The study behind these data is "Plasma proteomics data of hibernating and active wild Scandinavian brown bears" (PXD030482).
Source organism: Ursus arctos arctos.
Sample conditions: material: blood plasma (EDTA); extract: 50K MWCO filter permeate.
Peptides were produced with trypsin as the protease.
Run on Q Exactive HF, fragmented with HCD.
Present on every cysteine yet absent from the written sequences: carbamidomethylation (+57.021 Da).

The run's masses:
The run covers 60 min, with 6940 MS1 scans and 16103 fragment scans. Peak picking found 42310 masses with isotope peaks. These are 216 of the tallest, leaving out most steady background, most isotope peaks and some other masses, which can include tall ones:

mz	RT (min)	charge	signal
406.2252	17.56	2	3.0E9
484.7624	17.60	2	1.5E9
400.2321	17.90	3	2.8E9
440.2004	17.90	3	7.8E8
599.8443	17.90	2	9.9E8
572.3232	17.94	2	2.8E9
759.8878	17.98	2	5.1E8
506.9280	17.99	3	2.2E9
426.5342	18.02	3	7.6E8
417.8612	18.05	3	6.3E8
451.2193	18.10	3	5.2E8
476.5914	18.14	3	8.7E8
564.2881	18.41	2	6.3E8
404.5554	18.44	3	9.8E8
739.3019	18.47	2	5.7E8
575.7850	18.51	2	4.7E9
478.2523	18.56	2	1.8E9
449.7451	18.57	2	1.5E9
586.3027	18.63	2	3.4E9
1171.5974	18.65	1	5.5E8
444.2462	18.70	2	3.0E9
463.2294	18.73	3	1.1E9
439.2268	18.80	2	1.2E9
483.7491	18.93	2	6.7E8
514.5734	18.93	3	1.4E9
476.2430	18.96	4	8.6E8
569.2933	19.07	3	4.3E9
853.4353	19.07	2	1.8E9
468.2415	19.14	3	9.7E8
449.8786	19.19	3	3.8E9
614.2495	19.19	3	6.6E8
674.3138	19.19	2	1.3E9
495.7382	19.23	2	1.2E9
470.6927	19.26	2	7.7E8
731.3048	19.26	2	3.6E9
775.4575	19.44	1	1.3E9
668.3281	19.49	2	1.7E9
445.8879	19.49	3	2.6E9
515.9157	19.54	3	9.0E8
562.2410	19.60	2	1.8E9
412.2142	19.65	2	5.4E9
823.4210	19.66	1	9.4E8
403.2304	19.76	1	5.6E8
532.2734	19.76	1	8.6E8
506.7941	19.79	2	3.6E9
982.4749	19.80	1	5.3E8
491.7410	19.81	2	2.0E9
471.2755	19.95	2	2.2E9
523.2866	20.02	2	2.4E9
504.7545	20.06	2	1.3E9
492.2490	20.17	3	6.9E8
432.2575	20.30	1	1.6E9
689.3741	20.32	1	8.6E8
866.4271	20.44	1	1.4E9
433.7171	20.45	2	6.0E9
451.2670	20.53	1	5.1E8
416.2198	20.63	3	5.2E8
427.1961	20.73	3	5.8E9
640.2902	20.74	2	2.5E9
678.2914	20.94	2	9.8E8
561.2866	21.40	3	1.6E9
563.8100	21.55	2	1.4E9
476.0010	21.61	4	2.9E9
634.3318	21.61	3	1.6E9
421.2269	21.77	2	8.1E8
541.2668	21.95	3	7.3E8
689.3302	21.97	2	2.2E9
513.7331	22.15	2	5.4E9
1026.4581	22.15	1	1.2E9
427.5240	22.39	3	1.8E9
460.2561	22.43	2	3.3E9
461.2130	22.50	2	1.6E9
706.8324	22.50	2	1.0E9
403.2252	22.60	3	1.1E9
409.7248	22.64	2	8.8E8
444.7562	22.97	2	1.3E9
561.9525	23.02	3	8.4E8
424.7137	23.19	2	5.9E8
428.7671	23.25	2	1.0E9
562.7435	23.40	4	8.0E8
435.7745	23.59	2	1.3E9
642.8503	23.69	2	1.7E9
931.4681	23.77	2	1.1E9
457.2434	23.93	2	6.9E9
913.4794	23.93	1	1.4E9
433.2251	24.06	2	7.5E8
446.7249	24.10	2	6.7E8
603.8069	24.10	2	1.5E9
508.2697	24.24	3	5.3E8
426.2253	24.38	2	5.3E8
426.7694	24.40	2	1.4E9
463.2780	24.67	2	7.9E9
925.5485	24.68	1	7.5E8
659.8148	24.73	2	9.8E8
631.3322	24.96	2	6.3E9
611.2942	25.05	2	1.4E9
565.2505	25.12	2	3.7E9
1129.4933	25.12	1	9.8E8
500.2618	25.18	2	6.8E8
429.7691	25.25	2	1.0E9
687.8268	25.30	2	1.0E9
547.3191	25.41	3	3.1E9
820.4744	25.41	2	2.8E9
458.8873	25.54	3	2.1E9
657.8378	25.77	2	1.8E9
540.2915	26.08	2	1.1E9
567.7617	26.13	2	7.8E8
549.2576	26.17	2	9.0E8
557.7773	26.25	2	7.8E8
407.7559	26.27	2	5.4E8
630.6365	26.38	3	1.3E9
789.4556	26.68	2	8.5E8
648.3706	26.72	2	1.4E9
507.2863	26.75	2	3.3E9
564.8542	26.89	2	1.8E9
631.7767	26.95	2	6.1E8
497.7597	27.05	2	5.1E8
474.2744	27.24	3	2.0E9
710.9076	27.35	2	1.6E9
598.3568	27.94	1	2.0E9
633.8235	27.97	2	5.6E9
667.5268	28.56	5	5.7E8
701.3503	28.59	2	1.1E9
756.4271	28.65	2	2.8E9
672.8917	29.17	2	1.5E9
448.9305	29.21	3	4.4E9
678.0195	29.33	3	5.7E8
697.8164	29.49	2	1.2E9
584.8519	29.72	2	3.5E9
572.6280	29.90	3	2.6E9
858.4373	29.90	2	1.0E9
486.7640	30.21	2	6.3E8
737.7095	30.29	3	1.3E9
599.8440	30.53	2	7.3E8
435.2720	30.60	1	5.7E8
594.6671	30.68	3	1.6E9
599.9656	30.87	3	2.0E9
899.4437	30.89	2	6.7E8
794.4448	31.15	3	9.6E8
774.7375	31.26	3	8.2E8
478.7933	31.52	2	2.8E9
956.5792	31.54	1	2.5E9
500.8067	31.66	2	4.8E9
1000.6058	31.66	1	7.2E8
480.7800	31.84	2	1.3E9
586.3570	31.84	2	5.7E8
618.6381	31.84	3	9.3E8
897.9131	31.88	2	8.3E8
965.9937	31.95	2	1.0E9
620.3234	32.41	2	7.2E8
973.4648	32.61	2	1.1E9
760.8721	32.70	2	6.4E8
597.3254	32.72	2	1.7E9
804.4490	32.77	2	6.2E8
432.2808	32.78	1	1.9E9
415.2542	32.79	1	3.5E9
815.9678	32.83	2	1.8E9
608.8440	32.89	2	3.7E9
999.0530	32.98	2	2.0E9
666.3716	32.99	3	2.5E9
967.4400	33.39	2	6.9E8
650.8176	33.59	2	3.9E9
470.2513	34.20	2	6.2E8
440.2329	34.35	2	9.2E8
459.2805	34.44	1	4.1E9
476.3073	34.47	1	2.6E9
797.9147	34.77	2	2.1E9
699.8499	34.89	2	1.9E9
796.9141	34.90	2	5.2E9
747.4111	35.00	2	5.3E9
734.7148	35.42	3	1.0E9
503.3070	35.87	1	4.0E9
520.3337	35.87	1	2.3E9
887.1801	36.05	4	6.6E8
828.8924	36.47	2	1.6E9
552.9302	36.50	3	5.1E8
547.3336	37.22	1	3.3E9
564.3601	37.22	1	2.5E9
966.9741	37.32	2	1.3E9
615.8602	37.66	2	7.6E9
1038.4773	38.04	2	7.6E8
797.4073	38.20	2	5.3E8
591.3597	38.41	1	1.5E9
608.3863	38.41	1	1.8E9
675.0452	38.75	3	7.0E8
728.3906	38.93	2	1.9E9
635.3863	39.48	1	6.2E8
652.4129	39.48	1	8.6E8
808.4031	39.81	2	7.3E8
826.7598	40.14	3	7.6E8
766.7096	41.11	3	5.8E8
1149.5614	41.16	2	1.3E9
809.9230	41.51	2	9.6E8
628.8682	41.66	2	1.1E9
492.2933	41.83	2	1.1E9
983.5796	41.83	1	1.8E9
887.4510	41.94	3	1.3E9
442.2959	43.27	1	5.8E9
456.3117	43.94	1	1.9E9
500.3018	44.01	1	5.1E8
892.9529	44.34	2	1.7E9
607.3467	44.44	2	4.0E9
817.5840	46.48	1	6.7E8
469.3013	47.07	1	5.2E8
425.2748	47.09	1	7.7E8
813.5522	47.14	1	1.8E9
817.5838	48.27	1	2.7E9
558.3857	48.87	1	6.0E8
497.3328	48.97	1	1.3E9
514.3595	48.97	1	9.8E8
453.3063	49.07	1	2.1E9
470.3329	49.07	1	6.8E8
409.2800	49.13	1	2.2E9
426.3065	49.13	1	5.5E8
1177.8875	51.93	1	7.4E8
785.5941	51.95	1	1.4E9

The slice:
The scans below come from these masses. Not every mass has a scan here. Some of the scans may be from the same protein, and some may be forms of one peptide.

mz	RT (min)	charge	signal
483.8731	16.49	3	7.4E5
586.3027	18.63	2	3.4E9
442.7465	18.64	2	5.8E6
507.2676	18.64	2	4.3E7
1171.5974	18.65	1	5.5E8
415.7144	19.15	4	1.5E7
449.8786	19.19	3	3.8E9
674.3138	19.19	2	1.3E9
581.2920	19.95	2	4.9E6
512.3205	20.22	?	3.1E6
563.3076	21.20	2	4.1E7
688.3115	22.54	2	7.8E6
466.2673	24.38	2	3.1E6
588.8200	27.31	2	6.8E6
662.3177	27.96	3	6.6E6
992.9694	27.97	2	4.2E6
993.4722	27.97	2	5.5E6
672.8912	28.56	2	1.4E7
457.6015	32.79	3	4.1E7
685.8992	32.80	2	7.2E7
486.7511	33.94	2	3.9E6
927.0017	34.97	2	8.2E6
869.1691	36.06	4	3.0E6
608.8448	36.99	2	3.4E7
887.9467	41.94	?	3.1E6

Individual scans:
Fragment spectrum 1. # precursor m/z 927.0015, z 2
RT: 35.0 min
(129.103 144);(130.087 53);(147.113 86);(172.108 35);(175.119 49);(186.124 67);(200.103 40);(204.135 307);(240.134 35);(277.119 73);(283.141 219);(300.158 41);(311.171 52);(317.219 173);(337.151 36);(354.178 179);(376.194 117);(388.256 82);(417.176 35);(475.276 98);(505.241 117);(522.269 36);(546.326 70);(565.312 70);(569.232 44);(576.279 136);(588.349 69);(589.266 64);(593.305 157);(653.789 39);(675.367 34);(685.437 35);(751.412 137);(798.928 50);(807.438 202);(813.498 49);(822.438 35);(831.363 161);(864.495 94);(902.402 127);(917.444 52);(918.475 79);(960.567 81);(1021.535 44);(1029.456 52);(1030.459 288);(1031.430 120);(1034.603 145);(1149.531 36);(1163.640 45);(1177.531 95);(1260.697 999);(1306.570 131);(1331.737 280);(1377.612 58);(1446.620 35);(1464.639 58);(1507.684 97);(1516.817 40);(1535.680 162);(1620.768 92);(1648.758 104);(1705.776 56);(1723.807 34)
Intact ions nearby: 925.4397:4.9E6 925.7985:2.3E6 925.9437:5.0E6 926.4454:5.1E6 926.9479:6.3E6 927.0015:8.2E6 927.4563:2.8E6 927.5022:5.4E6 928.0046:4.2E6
Candidate sequences: {"[Gln->pyro-Glu]-QKPGQAPEGLIYLVSNR": "99%"}
Source protein: Ig-like domain-containing protein (A0A452TSE4, Ursus maritimus)
Explained peaks: int QA-CO 172.108 | y1 175.119 | int QA 200.103 | b2 240.134 | int PGQ 283.141 | int EGL 300.158 | int PGQA 354.178 | y3 376.194 | b5-NH3 505.241 | b5 522.269 | a6 565.312 | b6-NH3 576.279 | y5 588.349 | b6 593.305 | y6 751.412 | y15-NH3++ 798.928 | y15++ 807.438 | y7 864.495 | y9 1034.603 | y10 1163.640 | y11 1260.697 | y12 1331.737 | y14 1516.817

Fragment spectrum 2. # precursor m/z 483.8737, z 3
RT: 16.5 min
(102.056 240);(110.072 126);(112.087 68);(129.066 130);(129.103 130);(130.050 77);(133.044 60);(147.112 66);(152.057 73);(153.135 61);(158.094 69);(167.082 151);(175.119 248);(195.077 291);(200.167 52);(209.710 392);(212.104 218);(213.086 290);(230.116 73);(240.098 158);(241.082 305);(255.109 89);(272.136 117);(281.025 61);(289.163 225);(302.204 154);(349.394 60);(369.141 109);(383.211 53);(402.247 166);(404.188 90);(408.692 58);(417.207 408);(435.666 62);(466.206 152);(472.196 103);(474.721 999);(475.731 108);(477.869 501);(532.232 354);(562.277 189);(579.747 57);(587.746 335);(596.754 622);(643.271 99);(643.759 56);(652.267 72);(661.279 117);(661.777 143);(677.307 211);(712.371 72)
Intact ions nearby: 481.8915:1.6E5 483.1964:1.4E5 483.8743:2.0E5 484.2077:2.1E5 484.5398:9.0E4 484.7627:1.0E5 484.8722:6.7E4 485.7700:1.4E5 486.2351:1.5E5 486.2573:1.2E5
Candidate sequences: {"QEEDDRDCINR": "99%"}
Source protein: Alpha-2-macroglobulin (LOC103669158, A0A384CLK6, Ursus maritimus)
Explained peaks: imm(E) 102.056 | imm(R-NH3) 112.087 | imm(C(cam)) 133.044 | y1-NH3 158.094 | y1 175.119 | a2 230.116 | b2-H2O 240.098 | b2-NH3 241.082 | y2-NH3 272.136 | y2 289.163 | b3-H2O 369.141 | y3 402.247 | y6-NH3++ 408.692 | y6++ 417.207 | b7-H2O++ 435.666 | y7-NH3++ 466.206 | y7++ 474.721 | parent-H2O+++ 477.869 | y8++ 532.232 | y4 562.277 | y9-H2O++ 587.746 | y9++ 596.754 | y10-H2O++ 652.267 | y10++ 661.279 | y10++ 13C 661.777 | y5 677.307

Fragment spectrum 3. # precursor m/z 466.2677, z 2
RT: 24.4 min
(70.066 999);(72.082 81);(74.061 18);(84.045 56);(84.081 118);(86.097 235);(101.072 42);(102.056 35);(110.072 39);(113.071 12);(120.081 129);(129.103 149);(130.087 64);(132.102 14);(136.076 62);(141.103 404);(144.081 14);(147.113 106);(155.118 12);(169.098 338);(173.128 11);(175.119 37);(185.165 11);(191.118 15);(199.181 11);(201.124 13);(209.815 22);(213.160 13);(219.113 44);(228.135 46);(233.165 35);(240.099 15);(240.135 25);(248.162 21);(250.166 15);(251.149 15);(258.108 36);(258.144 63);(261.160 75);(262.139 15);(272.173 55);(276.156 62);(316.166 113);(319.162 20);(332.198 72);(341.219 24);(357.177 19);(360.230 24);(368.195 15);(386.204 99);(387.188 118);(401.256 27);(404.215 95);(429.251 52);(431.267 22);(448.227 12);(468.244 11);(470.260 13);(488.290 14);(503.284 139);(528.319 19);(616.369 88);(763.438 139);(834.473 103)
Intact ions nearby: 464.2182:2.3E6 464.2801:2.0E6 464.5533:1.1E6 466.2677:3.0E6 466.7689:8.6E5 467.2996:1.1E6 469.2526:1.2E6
Candidate sequences: {"PAFLVQEK": "99%"}
Source protein: Alpha-2-macroglobulin (LOC103669158, A0A384CLK6, Ursus maritimus)
Explained peaks: imm(P) 70.066 | imm(V) 72.082 | imm(E-H2O) 84.045 | imm(K-NH3) 84.081 | imm(L/I) 86.097 | imm(Q) 101.072 | imm(E) 102.056 | imm(F) 120.081 | y1-H2O 129.103 | y1-NH3 130.087 | a2 141.103 | y1 147.113 | b2 169.098 | int LV-CO 185.165 | int AF-CO 191.118 | int LV 213.160 | int AF 219.113 | int VQ 228.135 | int FL-CO 233.165 | int QE-H2O 240.099 | int QE 258.108 | y2-H2O 258.144 | int FL 261.160 | y2 276.156 | b3 316.166 | int AFL 332.198 | int LVQ 341.219 | int VQE 357.177 | int FLV 360.230 | y3-H2O 386.204 | y3-NH3 387.188 | a4 401.256 | y3 404.215 | b4 429.251 | int AFLV 431.267 | int LVQE 470.260 | int FLVQ 488.290 | y4 503.284 | b5 528.319 | y5 616.369 | y6 763.438 | y7 834.473

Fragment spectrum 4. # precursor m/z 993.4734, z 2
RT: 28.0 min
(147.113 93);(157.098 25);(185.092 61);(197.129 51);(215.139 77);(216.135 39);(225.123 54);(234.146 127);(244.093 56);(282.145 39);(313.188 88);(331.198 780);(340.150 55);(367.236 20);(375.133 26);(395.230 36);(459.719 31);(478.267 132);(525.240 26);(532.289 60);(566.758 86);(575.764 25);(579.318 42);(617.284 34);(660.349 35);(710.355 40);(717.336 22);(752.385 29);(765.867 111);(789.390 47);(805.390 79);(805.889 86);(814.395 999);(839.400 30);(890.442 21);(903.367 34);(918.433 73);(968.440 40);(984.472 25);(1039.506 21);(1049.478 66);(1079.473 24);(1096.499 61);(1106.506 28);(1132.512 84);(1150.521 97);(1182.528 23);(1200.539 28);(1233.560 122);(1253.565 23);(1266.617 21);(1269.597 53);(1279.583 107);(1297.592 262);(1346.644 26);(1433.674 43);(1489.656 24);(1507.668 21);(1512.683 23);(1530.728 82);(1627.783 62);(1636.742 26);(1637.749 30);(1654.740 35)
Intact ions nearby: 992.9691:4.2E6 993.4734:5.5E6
Candidate sequences: {"EIDPPSLHQEEMTFPSK selected as M+1": "99%"}
Source protein: Extracellular matrix protein 1 (ECM1, A0A452T9Z3, Ursus maritimus)
Explained peaks: y1 147.113 | int PS-CO 157.098 | int PS 185.092 | a2 215.139 | y2-H2O 216.135 | b2-H2O 225.123 | y2 234.146 | int PPS 282.145 | y3-H2O 313.188 | y3 331.198 | b3-H2O 340.150 | int PPSL 395.230 | y4 478.267 | int PPSLH 532.289 | y5 579.318 | y10++ 617.284 | int PPSLHQ 660.349 | y6 710.355 | y12++ 717.336 | b7 752.385 | y13++ 765.867 | y14-H2O++ 805.390 | y14-NH3++ 805.889 | y14++ 814.395 | y7 839.400 | y8 968.440 | y9-NH3 1079.473 | y9 1096.499 | y10 1233.560 | y11 1346.644 | y12 1433.674 | b13-H2O 1489.656 | b13 1507.668 | y13 1530.728 | y14 1627.783 | b14-H2O 1636.742 | b14-H2O 13C 1637.749 | b14 1654.740

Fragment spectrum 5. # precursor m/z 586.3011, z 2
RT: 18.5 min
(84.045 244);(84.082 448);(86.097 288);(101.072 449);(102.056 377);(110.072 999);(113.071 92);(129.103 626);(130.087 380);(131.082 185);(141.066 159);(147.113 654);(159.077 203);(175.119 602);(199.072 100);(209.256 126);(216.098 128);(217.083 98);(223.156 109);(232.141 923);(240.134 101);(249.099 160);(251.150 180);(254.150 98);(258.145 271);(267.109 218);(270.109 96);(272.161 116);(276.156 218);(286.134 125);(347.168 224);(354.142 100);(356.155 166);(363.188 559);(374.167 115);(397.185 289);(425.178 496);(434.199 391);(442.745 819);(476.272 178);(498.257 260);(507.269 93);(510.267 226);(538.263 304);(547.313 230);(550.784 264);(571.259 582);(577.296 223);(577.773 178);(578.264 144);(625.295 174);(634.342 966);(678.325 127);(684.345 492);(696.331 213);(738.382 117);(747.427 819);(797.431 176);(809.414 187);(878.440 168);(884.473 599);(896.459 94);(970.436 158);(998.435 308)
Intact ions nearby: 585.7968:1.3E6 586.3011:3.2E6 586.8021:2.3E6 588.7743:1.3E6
Candidate sequences: {"ASEHLSALSEK": "99%"}
Source protein: Apolipoprotein A-I (APOA1, A0A452S0P0, Ursus americanus)
Explained peaks: imm(E-H2O) 84.045 | imm(K-NH3) 84.082 | imm(L/I) 86.097 | imm(E) 102.056 | imm(H) 110.072 | y1-H2O 129.103 | y1-NH3 130.087 | a2 131.082 | b2-H2O 141.066 | y1 147.113 | b2 159.077 | int SE-H2O 199.072 | int SE 217.083 | int HL-CO 223.156 | int EH-H2O 249.099 | int HL 251.150 | int LSA-H2O 254.150 | y2-H2O 258.145 | int EH 267.109 | b3-H2O 270.109 | int LSA 272.161 | y2 276.156 | int SEH 354.142 | y3 363.188 | a4 397.185 | b4 425.178 | y8++ 442.745 | y4 476.272 | y9++ 507.269 | a5 510.267 | b5 538.263 | y5 547.313 | y10++ 550.784 | parent-H2O++ 577.296 | b6 625.295 | y6 634.342 | b7-H2O 678.325 | b7 696.331 | y7 747.427 | b8 809.414 | b9-H2O 878.440

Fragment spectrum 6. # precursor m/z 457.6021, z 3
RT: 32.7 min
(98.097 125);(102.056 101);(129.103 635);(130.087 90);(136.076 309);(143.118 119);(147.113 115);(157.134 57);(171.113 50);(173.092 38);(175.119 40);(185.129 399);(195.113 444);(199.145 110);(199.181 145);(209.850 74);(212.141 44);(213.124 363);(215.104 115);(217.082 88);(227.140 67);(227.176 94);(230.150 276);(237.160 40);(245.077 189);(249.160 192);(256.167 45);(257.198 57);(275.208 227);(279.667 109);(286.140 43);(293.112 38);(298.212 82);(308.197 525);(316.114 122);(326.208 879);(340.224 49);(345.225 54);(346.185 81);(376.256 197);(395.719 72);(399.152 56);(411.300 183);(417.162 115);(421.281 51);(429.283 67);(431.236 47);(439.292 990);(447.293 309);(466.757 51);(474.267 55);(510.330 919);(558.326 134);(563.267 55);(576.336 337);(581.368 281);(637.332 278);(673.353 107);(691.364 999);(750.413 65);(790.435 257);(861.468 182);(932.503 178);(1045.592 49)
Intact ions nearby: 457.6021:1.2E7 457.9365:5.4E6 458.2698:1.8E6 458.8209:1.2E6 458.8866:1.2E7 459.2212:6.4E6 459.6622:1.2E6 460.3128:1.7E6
Candidate sequences: {"[Delta:H(2)C(2)]-VSLLAAVDEATKK": "90%"}
Source protein: Apolipoprotein A-I (APOA1, A0A452S0P0, Ursus americanus)
Explained peaks: a1 98.097 | imm(E) 102.056 | y1-H2O 129.103 | y1-NH3 130.087 | int AV-CO 143.118 | y1 147.113 | int AV 171.113 | int AT 173.092 | a2 185.129 | b2-H2O 195.113 | int LL-CO 199.181 | int TK-H2O 212.141 | b2 213.124 | int VD 215.104 | int DE-CO 217.082 | int LL 227.176 | int TK 230.150 | int DE 245.077 | int LAA 256.167 | y2-H2O 257.198 | y2 275.208 | y5-H2O++ 279.667 | int AVD 286.140 | a3 298.212 | b3-H2O 308.197 | int DEA 316.114 | b3 326.208 | y6++ 346.185 | y3 376.256 | y7++ 395.719 | a4 411.300 | int DEAT 417.162 | b4-H2O 421.281 | y4-H2O 429.283 | y8++ 431.236 | b4 439.292 | y4 447.293 | y9++ 466.757 | b5 510.330 | y5-H2O 558.326 | y5 576.336 | b6 581.368 | y6-H2O 673.353 | y6 691.364 | y7 790.435 | y8 861.468 | y9 932.503 | y10 1045.592

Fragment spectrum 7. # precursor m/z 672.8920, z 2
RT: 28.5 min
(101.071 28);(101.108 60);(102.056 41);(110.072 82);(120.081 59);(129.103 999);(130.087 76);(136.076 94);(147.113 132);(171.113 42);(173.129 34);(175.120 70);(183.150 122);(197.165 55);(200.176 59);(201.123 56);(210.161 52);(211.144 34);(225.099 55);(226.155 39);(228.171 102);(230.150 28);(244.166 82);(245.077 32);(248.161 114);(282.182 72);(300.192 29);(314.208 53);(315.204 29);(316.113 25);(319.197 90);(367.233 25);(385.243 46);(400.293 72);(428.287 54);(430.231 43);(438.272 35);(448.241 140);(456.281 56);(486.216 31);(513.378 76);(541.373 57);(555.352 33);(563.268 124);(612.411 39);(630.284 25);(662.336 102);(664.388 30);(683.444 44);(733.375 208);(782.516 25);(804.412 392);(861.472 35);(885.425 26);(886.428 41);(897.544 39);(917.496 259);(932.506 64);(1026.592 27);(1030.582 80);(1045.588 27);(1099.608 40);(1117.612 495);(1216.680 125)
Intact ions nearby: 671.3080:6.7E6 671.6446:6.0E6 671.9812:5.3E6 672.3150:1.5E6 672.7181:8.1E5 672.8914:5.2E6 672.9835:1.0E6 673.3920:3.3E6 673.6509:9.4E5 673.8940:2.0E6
Candidate sequences: {"KVSLLAAVDEATK": "99%"}
Source protein: Apolipoprotein A-I (APOA1, A0A452S0P0, Ursus americanus)
Explained peaks: a1 101.108 | imm(E) 102.056 | y1-H2O 129.103 | y1-NH3 130.087 | y1 147.113 | int AV 171.113 | int SL-CO 173.129 | a2 200.176 | int SL 201.123 | b2-H2O 210.161 | b2-NH3 211.144 | b2 228.171 | y2-H2O 230.150 | int DE 245.077 | y2 248.161 | int VSL-H2O 282.182 | int VSL 300.192 | int SLL 314.208 | b3 315.204 | int DEA 316.113 | y3 319.197 | int SLLA 385.243 | a4 400.293 | b4 428.287 | y4-H2O 430.231 | y4 448.241 | a5 513.378 | b5 541.373 | y5 563.268 | b6 612.411 | y6 662.336 | b7 683.444 | y7 733.375 | b8 782.516 | y8 804.412 | b9 897.544 | y9 917.496 | b10 1026.592 | y10 1030.582 | y11-H2O 1099.608 | y11 1117.612 | y12 1216.680

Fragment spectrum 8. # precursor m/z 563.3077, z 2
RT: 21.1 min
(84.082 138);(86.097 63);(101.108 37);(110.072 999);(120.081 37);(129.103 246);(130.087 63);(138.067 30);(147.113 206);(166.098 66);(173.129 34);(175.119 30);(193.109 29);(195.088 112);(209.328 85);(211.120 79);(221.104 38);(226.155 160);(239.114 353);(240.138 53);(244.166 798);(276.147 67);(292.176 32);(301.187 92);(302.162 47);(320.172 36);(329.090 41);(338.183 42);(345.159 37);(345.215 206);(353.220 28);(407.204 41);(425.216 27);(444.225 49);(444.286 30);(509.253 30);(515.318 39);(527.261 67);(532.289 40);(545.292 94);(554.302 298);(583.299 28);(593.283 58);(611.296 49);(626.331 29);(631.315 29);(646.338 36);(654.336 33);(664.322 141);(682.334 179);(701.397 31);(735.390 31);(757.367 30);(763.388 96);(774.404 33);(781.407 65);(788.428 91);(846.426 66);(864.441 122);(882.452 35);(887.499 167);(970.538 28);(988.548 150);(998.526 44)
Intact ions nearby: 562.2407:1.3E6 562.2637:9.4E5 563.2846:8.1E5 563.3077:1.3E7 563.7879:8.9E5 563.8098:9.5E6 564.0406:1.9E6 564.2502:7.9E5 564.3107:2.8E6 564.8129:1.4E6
Candidate sequences: {"HTVSWAVTPK": "99%"}
Source protein: Alpha-2-macroglobulin (LOC103669158, A0A384CLK6, Ursus maritimus)
Explained peaks: imm(K-NH3) 84.082 | imm(K) 101.108 | imm(H) 110.072 | y1-H2O 129.103 | y1-NH3 130.087 | y1 147.113 | a2 211.120 | b2-H2O 221.104 | y2-H2O 226.155 | b2 239.114 | y2 244.166 | b3-H2O 320.172 | b3 338.183 | int SWA 345.159 | y3 345.215 | b4-H2O 407.204 | b4 425.216 | int VSWA 444.225 | y4 444.286 | y5 515.318 | parent-H2O++ 554.302 | a5 583.299 | b5-H2O 593.283 | b5 611.296 | a6 654.336 | b6-H2O 664.322 | b6 682.334 | y6 701.397 | b7-H2O 763.388 | b7 781.407 | y7 788.428 | b8-H2O 864.441 | b8 882.452 | y8 887.499 | y9-H2O 970.538 | y9 988.548

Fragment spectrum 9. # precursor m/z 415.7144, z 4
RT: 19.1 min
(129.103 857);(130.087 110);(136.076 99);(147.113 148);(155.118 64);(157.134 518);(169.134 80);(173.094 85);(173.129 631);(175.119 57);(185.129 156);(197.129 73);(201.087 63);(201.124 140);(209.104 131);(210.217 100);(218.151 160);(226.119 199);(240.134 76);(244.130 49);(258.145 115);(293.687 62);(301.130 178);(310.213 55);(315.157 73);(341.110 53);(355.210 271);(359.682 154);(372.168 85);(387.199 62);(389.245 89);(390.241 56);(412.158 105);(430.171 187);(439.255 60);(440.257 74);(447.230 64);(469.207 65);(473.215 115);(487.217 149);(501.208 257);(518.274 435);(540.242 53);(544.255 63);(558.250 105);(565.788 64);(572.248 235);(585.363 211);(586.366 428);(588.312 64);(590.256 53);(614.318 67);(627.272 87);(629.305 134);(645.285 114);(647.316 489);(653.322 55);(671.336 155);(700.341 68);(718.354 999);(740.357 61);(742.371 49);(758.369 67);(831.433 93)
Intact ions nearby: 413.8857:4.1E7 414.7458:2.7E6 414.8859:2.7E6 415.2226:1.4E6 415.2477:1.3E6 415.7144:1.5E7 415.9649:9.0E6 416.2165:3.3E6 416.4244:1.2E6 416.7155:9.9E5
Candidate sequences: {"ALKEDGGASLAEYHAK": "99%"}
Source protein: Apolipoprotein A-I (APOA1, A0A452S0P0, Ursus americanus)
Explained peaks: y1-H2O 129.103 | y1-NH3 130.087 | imm(Y) 136.076 | y1 147.113 | a2 157.134 | int AE-CO 173.094 | b2 185.129 | int AE 201.087 | y2-NH3 201.124 | int HA 209.104 | y2 218.151 | int KE-H2O 240.134 | int KE 258.145 | int YH 301.130 | y5-H2O++ 315.157 | y3 355.210 | y6++ 359.682 | int YHA 372.168 | int EYH 430.171 | int AEYH 501.208 | y4 518.274 | b6 614.318 | y5-H2O 629.305 | y5 647.316 | b13++ 653.322 | b7 671.336 | y6-H2O 700.341 | y6 718.354 | b8 742.371 | y7 831.433

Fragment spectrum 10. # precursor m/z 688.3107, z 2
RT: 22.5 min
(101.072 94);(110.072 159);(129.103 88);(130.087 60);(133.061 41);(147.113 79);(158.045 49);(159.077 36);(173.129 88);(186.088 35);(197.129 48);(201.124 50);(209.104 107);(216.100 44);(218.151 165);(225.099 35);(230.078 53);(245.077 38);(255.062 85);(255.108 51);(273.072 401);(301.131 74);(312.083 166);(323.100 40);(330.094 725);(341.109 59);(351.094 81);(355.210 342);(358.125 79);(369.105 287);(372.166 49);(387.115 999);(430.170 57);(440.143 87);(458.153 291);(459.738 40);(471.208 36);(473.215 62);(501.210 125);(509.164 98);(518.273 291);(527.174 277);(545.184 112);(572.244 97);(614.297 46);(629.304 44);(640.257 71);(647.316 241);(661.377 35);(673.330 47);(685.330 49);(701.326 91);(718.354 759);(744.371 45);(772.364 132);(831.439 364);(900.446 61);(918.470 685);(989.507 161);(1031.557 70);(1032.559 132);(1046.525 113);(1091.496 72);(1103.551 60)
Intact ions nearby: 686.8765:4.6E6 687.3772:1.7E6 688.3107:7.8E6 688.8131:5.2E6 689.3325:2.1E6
Relative to scan 9, the neutral mass is about 284.22 Da lighter. Shared peaks include that scan's y1, y2, y3, y4, y5, y6 and y7. Shifted by that mass: that scan's b6 to 330.094 (b3 here), b7 to 387.115 (b4 here), b8 to 458.153 (b5 here).
Candidate sequences: {"[Formyl]-EDGGASLAEYHAK": "90%"}
Source protein: Apolipoprotein A-I (APOA1, A0A452S0P0, Ursus americanus)
Explained peaks: imm(H) 110.072 | y1-H2O 129.103 | y1-NH3 130.087 | y1 147.113 | b1 158.045 | int AS 159.077 | int GGA 186.088 | y2-NH3 201.124 | int HA 209.104 | int GAS 216.100 | y2 218.151 | int DGG 230.078 | a2 245.077 | b2-H2O 255.062 | b2 273.072 | int YH 301.131 | b3-H2O 312.083 | b3 330.094 | y3 355.210 | b4-H2O 369.105 | int YHA 372.166 | b4 387.115 | int EYH 430.170 | b5-H2O 440.143 | b5 458.153 | y8++ 459.738 | int AEYH 501.210 | y4 518.273 | b6-H2O 527.174 | b6 545.184 | y5-H2O 629.304 | b7-H2O 640.257 | y5 647.316 | y6-NH3 701.326 | y6 718.354 | y7 831.439 | y8 918.470 | y9 989.507 | y10 1046.525 | y11 1103.551

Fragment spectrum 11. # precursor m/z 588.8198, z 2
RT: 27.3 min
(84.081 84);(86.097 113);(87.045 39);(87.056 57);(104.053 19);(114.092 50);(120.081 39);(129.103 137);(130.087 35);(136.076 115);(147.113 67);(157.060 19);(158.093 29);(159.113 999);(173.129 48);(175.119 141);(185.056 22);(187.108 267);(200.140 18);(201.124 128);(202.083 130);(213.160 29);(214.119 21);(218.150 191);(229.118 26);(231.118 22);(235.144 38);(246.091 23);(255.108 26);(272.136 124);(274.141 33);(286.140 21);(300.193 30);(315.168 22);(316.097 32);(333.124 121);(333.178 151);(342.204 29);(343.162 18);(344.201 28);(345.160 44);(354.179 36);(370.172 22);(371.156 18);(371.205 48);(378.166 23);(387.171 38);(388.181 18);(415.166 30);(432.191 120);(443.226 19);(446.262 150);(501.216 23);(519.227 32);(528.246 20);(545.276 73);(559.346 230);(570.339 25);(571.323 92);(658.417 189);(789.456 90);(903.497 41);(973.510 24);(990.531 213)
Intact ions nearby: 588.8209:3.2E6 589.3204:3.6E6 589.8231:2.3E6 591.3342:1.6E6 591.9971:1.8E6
Candidate sequences: {"SVSNMVIIDAK": "99%"}
Source protein: Alpha-2-macroglobulin (LOC103669158, A0A384CLK6, Ursus maritimus)
Explained peaks: imm(K-NH3) 84.081 | imm(L/I) 86.097 | imm(N) 87.056 | imm(M) 104.053 | y1-H2O 129.103 | y1-NH3 130.087 | y1 147.113 | a2 159.113 | b2 187.108 | y2-H2O 200.140 | y2-NH3 201.124 | int SN 202.083 | int VI 213.160 | y2 218.150 | int ID 229.118 | int MV 231.118 | int NM 246.091 | b3 274.141 | y3-H2O 315.168 | int SNM 333.124 | y3 333.178 | int IID 342.204 | int MVI 344.201 | int NMV 345.160 | b4-H2O 370.172 | b4-NH3 371.156 | b4 388.181 | int VSNM 432.191 | y4 446.262 | b5-H2O 501.216 | b5 519.227 | y5 559.346 | y6 658.417 | y7 789.456 | y8 903.497 | y9-NH3 973.510 | y9 990.531

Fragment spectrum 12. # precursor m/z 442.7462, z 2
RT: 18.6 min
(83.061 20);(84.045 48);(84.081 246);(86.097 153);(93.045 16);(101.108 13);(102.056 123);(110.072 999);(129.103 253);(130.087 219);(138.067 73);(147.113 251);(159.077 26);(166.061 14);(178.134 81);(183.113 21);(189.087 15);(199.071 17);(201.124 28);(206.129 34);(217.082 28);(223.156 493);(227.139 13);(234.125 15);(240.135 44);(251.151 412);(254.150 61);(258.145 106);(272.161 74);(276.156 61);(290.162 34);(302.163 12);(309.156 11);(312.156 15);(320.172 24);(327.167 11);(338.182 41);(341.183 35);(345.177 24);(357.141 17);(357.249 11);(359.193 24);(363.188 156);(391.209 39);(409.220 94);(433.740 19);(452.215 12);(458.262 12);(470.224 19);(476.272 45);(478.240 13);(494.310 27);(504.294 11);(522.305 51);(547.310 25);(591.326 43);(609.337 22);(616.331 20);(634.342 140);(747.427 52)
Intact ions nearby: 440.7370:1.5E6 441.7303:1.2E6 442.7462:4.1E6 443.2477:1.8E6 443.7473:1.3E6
Relative to scan 5, this peptide measures about 287.11 Da lighter. The two peak together, so the shorter may have broken off the longer in the ion source. The peaks in common include that scan's y1, y2, y3, y4, y5, y6 and y7. Shifted by that mass: scan 5's b5 to 251.151 (b2 here), b6 to 338.182 (b3 here), b7 to 409.220 (b4 here), b8 to 522.305 (b5 here).
Candidate sequences: {"HLSALSEK": "99%"}
Source protein: Apolipoprotein A-I (APOA1, A0A452S0P0, Ursus americanus)
Explained peaks: imm(E-H2O) 84.045 | imm(K-NH3) 84.081 | imm(L/I) 86.097 | imm(K) 101.108 | imm(E) 102.056 | imm(H) 110.072 | y1-H2O 129.103 | y1-NH3 130.087 | y1 147.113 | int SA 159.077 | int LS-H2O 183.113 | int SE-CO 189.087 | int SE-H2O 199.071 | int LS 201.124 | int SE 217.082 | a2 223.156 | b2 251.151 | int LSA-H2O 254.150 | y2-H2O 258.145 | int LSA 272.161 | y2 276.156 | b3-H2O 320.172 | b3 338.182 | y3-H2O 345.177 | int SALS 359.193 | y3 363.188 | b4-H2O 391.209 | b4 409.220 | parent-H2O++ 433.740 | y4-H2O 458.262 | y4 476.272 | a5 494.310 | b5-H2O 504.294 | b5 522.305 | y5 547.310 | b6-H2O 591.326 | b6 609.337 | y6-H2O 616.331 | y6 634.342 | y7 747.427

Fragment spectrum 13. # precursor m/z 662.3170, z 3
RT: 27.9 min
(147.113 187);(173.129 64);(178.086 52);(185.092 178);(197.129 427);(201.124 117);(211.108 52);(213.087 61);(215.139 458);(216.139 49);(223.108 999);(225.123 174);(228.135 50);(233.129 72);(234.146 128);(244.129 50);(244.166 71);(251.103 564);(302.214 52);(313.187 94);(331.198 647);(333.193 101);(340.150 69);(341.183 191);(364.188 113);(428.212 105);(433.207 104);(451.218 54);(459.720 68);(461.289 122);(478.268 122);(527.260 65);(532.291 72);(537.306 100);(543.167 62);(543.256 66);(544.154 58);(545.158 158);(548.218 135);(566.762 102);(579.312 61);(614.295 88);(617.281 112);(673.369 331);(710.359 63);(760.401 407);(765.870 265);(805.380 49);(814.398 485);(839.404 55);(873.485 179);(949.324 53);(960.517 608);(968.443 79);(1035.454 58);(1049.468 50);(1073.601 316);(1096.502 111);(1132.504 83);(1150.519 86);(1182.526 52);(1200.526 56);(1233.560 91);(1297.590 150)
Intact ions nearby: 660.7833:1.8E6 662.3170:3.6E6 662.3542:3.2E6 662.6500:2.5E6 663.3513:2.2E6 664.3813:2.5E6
Candidate sequences: {"EIDPPSLHQEEMTFPSK": "99%"}
Source protein: Extracellular matrix protein 1 (ECM1, A0A452T9Z3, Ursus maritimus)
Explained peaks: y1 147.113 | a2 215.139 | y2-H2O 216.139 | b2-H2O 225.123 | y2 234.146 | y3-H2O 313.187 | y3 331.198 | b3-H2O 340.150 | int TFPS 433.207 | y4 478.268 | int PPSLH 532.291 | y5 579.312 | y10++ 617.281 | y6 710.359 | y13++ 765.870 | y14-H2O++ 805.380 | y14++ 814.398 | y7 839.404 | y8 968.443 | y9 1096.502 | y10 1233.560

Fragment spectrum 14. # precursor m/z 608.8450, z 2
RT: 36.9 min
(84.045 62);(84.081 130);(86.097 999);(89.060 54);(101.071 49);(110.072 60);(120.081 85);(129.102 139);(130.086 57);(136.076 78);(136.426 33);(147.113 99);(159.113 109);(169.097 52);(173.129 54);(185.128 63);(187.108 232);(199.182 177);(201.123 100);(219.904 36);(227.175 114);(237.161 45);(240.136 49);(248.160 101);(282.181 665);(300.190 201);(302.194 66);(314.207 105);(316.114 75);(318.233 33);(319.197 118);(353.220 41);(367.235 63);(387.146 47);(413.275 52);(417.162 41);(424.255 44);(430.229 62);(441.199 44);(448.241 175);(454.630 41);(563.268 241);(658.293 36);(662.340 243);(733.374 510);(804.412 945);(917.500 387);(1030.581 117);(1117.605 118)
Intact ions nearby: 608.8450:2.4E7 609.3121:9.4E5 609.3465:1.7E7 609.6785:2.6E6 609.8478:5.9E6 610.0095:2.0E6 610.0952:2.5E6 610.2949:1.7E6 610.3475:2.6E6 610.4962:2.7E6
Against scan 7, the neutral mass is about 128.09 Da lighter. Shared peaks include scan 7's y4, y5, y6, y7, y8, y9, y10 and y11. Shifted by that mass: that scan's b3 to 187.108 (b2 here), b4 to 300.190 (b3 here), b5 to 413.275 (b4 here).
Candidate sequences: {"VSLLAAVDEATK": "99%"}
Source protein: Apolipoprotein A-I (APOA1, A0A452S0P0, Ursus americanus)
Explained peaks: imm(E-H2O) 84.045 | imm(K-NH3) 84.081 | imm(L/I) 86.097 | y1-H2O 129.102 | y1-NH3 130.086 | y1 147.113 | a2 159.113 | b2-H2O 169.097 | int SL-CO 173.129 | int LA 185.128 | b2 187.108 | int LL-CO 199.182 | int SL 201.123 | int LL 227.175 | y2 248.160 | b3-H2O 282.181 | b3 300.190 | int SLL 314.207 | int DEA 316.114 | y3 319.197 | b4 413.275 | int DEAT 417.162 | y4-H2O 430.229 | y4 448.241 | y5 563.268 | y6 662.340 | y7 733.374 | y8 804.412 | y9 917.500 | y10 1030.581 | y11 1117.605

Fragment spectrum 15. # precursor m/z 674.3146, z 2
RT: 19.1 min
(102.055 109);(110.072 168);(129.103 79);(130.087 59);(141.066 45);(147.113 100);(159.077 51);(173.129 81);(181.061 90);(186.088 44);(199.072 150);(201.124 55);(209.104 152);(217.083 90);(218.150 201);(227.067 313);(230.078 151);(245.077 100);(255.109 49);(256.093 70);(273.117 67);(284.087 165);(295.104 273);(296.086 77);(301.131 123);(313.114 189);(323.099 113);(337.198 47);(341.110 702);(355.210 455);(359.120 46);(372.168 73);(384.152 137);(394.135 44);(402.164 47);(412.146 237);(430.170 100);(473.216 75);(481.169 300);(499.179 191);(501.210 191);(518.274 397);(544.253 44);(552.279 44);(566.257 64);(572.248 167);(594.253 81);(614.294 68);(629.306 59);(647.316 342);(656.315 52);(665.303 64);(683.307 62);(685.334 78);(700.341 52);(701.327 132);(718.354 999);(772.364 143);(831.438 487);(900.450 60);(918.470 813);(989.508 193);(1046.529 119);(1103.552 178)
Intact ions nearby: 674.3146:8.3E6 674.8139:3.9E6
Compared with scan 10, this peptide measures about 27.99 Da lighter. Shared peaks include scan 10's y4, y5, y6, y7, y8, y9, y10 and y11. Moved by the same mass: scan 10's b2 to 245.077, b4 to 359.120.
Candidate sequences: {"EDGGASLAEYHAK": "99%"}
Source protein: Apolipoprotein A-I (APOA1, A0A452S0P0, Ursus americanus)
Explained peaks: a1 102.055 | imm(H) 110.072 | y1-H2O 129.103 | y1-NH3 130.087 | int AS-H2O 141.066 | y1 147.113 | int AS 159.077 | int GGA 186.088 | y2-NH3 201.124 | int HA 209.104 | a2 217.083 | y2 218.150 | b2-H2O 227.067 | int DGG 230.078 | b2 245.077 | b3-H2O 284.087 | int YH 301.131 | y3-H2O 337.198 | b4-H2O 341.110 | y3 355.210 | b4 359.120 | int YHA 372.168 | b5-H2O 412.146 | int EYH 430.170 | b6-H2O 499.179 | int AEYH 501.210 | y4 518.274 | y11++ 552.279 | y5-H2O 629.306 | y5 647.316 | parent-H2O++ 665.303 | b8-H2O 683.307 | y6-H2O 700.341 | y6-NH3 701.327 | y6 718.354 | y7 831.438 | y8 918.470 | y9 989.508 | y10 1046.529 | y11 1103.552

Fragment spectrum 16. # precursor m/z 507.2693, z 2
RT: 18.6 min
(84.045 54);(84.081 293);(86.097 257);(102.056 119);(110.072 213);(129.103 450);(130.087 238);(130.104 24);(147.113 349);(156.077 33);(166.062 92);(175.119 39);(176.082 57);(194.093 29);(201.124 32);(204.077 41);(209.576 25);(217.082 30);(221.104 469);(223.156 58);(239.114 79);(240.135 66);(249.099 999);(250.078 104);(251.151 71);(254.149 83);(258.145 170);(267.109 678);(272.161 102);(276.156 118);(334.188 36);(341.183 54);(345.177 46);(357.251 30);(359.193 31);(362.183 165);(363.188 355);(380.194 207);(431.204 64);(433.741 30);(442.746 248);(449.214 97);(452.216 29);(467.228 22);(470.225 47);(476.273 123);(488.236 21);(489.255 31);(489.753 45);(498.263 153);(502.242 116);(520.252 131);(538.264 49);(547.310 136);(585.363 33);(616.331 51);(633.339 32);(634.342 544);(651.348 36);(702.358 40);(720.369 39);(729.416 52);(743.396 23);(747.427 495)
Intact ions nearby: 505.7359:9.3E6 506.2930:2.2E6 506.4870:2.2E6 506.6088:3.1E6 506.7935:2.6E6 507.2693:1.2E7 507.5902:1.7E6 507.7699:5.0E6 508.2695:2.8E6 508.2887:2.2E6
Against scan 12, the neutral mass is about 129.05 Da heavier. The two peak together, so the shorter may have broken off the longer in the ion source. The peaks in common include that scan's y1, y2, y3, y4, y5, y6 and y7. Shifted by that mass: scan 12's b2 to 380.194 (b3 here), b3 to 467.228 (b4 here), b4 to 538.264 (b5 here), b5 to 651.348 (b6 here).
Candidate sequences: {"EHLSALSEK": "99%"}
Source protein: Apolipoprotein A-I (APOA1, A0A452S0P0, Ursus americanus)
Explained peaks: imm(E-H2O) 84.045 | imm(K-NH3) 84.081 | imm(L/I) 86.097 | a1 102.056 | imm(H) 110.072 | y1-H2O 129.103 | y1-NH3 130.087 | y1 147.113 | int LS 201.124 | int SE 217.082 | int HL-CO 223.156 | a2 239.114 | b2-H2O 249.099 | int HL 251.151 | int LSA-H2O 254.149 | y2-H2O 258.145 | b2 267.109 | int LSA 272.161 | y2 276.156 | y3-H2O 345.177 | int SALS 359.193 | b3-H2O 362.183 | y3 363.188 | b3 380.194 | y8-H2O++ 433.741 | y8++ 442.746 | b4-H2O 449.214 | b4 467.228 | y4 476.273 | parent-H2O++ 498.263 | b5-H2O 520.252 | b5 538.264 | y5 547.310 | y6-H2O 616.331 | b6-H2O 633.339 | y6 634.342 | b6 651.348 | b7-H2O 720.369 | y7-H2O 729.416 | y7 747.427

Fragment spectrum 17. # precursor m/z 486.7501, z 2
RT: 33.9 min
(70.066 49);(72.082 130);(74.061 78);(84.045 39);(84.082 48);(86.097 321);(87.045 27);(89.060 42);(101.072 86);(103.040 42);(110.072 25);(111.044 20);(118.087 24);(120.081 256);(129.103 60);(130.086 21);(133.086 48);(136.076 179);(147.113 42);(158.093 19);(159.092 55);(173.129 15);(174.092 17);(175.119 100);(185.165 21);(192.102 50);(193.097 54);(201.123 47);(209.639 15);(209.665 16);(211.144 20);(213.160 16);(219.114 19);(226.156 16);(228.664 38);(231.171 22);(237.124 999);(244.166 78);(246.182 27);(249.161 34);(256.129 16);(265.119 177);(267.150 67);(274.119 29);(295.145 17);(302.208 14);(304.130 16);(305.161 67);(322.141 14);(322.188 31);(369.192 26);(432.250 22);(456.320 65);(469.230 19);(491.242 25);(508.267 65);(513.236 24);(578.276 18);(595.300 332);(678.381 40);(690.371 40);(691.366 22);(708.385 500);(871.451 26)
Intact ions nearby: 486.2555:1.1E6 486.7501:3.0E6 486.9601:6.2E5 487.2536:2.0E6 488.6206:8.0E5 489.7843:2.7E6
Candidate sequences: {"TYLSWFR": "99%"}
Source protein: Ig-like domain-containing protein (A0A452TSE4, Ursus maritimus)
Explained peaks: a1 74.061 | imm(L/I) 86.097 | imm(F) 120.081 | imm(Y) 136.076 | y1-NH3 158.093 | imm(W) 159.092 | int LS-CO 173.129 | y1 175.119 | int LS 201.123 | a2 237.124 | b2 265.119 | int SW 274.119 | y2-NH3 305.161 | y2 322.188 | y3-NH3 491.242 | y3 508.267 | y4-NH3 578.276 | y4 595.300 | y5-H2O 690.371 | y5 708.385 | y6 871.451

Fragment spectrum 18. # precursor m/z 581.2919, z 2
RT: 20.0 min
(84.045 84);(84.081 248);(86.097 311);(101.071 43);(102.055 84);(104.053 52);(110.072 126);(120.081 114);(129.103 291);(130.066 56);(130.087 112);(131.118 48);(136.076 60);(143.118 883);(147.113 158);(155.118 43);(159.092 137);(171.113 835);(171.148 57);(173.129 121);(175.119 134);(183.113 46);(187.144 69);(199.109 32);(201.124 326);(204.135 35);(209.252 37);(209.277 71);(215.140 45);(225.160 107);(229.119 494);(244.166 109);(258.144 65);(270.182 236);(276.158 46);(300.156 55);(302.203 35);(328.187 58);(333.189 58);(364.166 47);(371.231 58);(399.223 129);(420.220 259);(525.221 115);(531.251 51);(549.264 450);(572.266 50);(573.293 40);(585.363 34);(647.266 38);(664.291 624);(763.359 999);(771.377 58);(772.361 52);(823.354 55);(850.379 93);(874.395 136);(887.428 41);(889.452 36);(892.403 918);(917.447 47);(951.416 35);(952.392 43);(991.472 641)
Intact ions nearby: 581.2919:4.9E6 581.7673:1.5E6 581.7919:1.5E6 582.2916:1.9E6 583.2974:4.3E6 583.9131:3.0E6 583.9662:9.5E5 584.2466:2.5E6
Candidate sequences: {"AVVEVDESGTR": "99%"}
Source protein: Serpin family A member 5 (SERPINA5, A0A452RLN7, Ursus americanus)
Explained peaks: imm(E-H2O) 84.045 | imm(E) 102.055 | a2 143.118 | b2 171.113 | y1 175.119 | int VE-CO 201.124 | int VE 229.119 | b3 270.182 | int VVE 328.187 | y3 333.189 | a4 371.231 | b4 399.223 | y4 420.220 | y5-H2O 531.251 | y5 549.264 | y6-NH3 647.266 | y6 664.291 | y7 763.359 | y8-H2O 874.395 | y8 892.403 | y9 991.472

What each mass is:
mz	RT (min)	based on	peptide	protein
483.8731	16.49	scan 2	QEEDDRDCINR	Alpha-2-macroglobulin (A0A384CLK6)
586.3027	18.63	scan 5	ASEHLSALSEK	APOA1
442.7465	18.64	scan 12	HLSALSEK	APOA1
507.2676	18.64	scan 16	EHLSALSEK	APOA1
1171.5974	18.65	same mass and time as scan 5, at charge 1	ASEHLSALSEK	APOA1
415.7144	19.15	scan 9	ALKEDGGASLAEYHAK	APOA1
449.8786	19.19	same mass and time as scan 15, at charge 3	EDGGASLAEYHAK	APOA1
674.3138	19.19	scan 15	EDGGASLAEYHAK	APOA1
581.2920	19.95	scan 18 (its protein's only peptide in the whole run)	AVVEVDESGTR	SERPINA5 (rests on one peptide)
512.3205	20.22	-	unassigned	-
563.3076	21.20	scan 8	HTVSWAVTPK	Alpha-2-macroglobulin (A0A384CLK6)
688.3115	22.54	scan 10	[Formyl]-EDGGASLAEYHAK	APOA1
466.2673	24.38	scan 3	PAFLVQEK	Alpha-2-macroglobulin (A0A384CLK6)
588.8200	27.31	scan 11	SVSNMVIIDAK	Alpha-2-macroglobulin (A0A384CLK6)
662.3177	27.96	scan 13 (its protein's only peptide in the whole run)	EIDPPSLHQEEMTFPSK	ECM1 (rests on one peptide)
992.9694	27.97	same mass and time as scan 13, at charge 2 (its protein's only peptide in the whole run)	EIDPPSLHQEEMTFPSK	ECM1 (rests on one peptide)
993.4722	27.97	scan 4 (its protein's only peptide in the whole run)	EIDPPSLHQEEMTFPSK selected as M+1	ECM1 (rests on one peptide)
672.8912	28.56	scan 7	KVSLLAAVDEATK	APOA1
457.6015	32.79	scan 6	[Delta:H(2)C(2)]-VSLLAAVDEATKK	APOA1
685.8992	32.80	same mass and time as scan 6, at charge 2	[Delta:H(2)C(2)]-VSLLAAVDEATKK	APOA1
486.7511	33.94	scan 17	TYLSWFR	Ig-like domain-containing protein (A0A452TSE4)
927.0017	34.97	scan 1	[Gln->pyro-Glu]-QKPGQAPEGLIYLVSNR	Ig-like domain-containing protein (A0A452TSE4)
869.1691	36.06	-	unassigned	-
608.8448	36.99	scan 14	VSLLAAVDEATK	APOA1
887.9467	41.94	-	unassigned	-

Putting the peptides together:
- Scans 1 and 17: 2 peptides of Ig-like domain-containing protein (A0A452TSE4, Ursus maritimus). These scans cover residues 56-79 of its 151 residues.
- Scans 2, 3, 8 and 11: 4 peptides of Alpha-2-macroglobulin (LOC103669158, A0A384CLK6, Ursus maritimus). These scans cover residues 662-672, 860-867, 880-889 and 1400-1410 of its 1500 residues.
- Scans 5, 6, 7, 9, 10, 12, 14, 15 and 16: 8 peptides of Apolipoprotein A-I (APOA1, A0A452S0P0, Ursus americanus). These scans cover residues 203-229 and 249-262 of its 266 residues.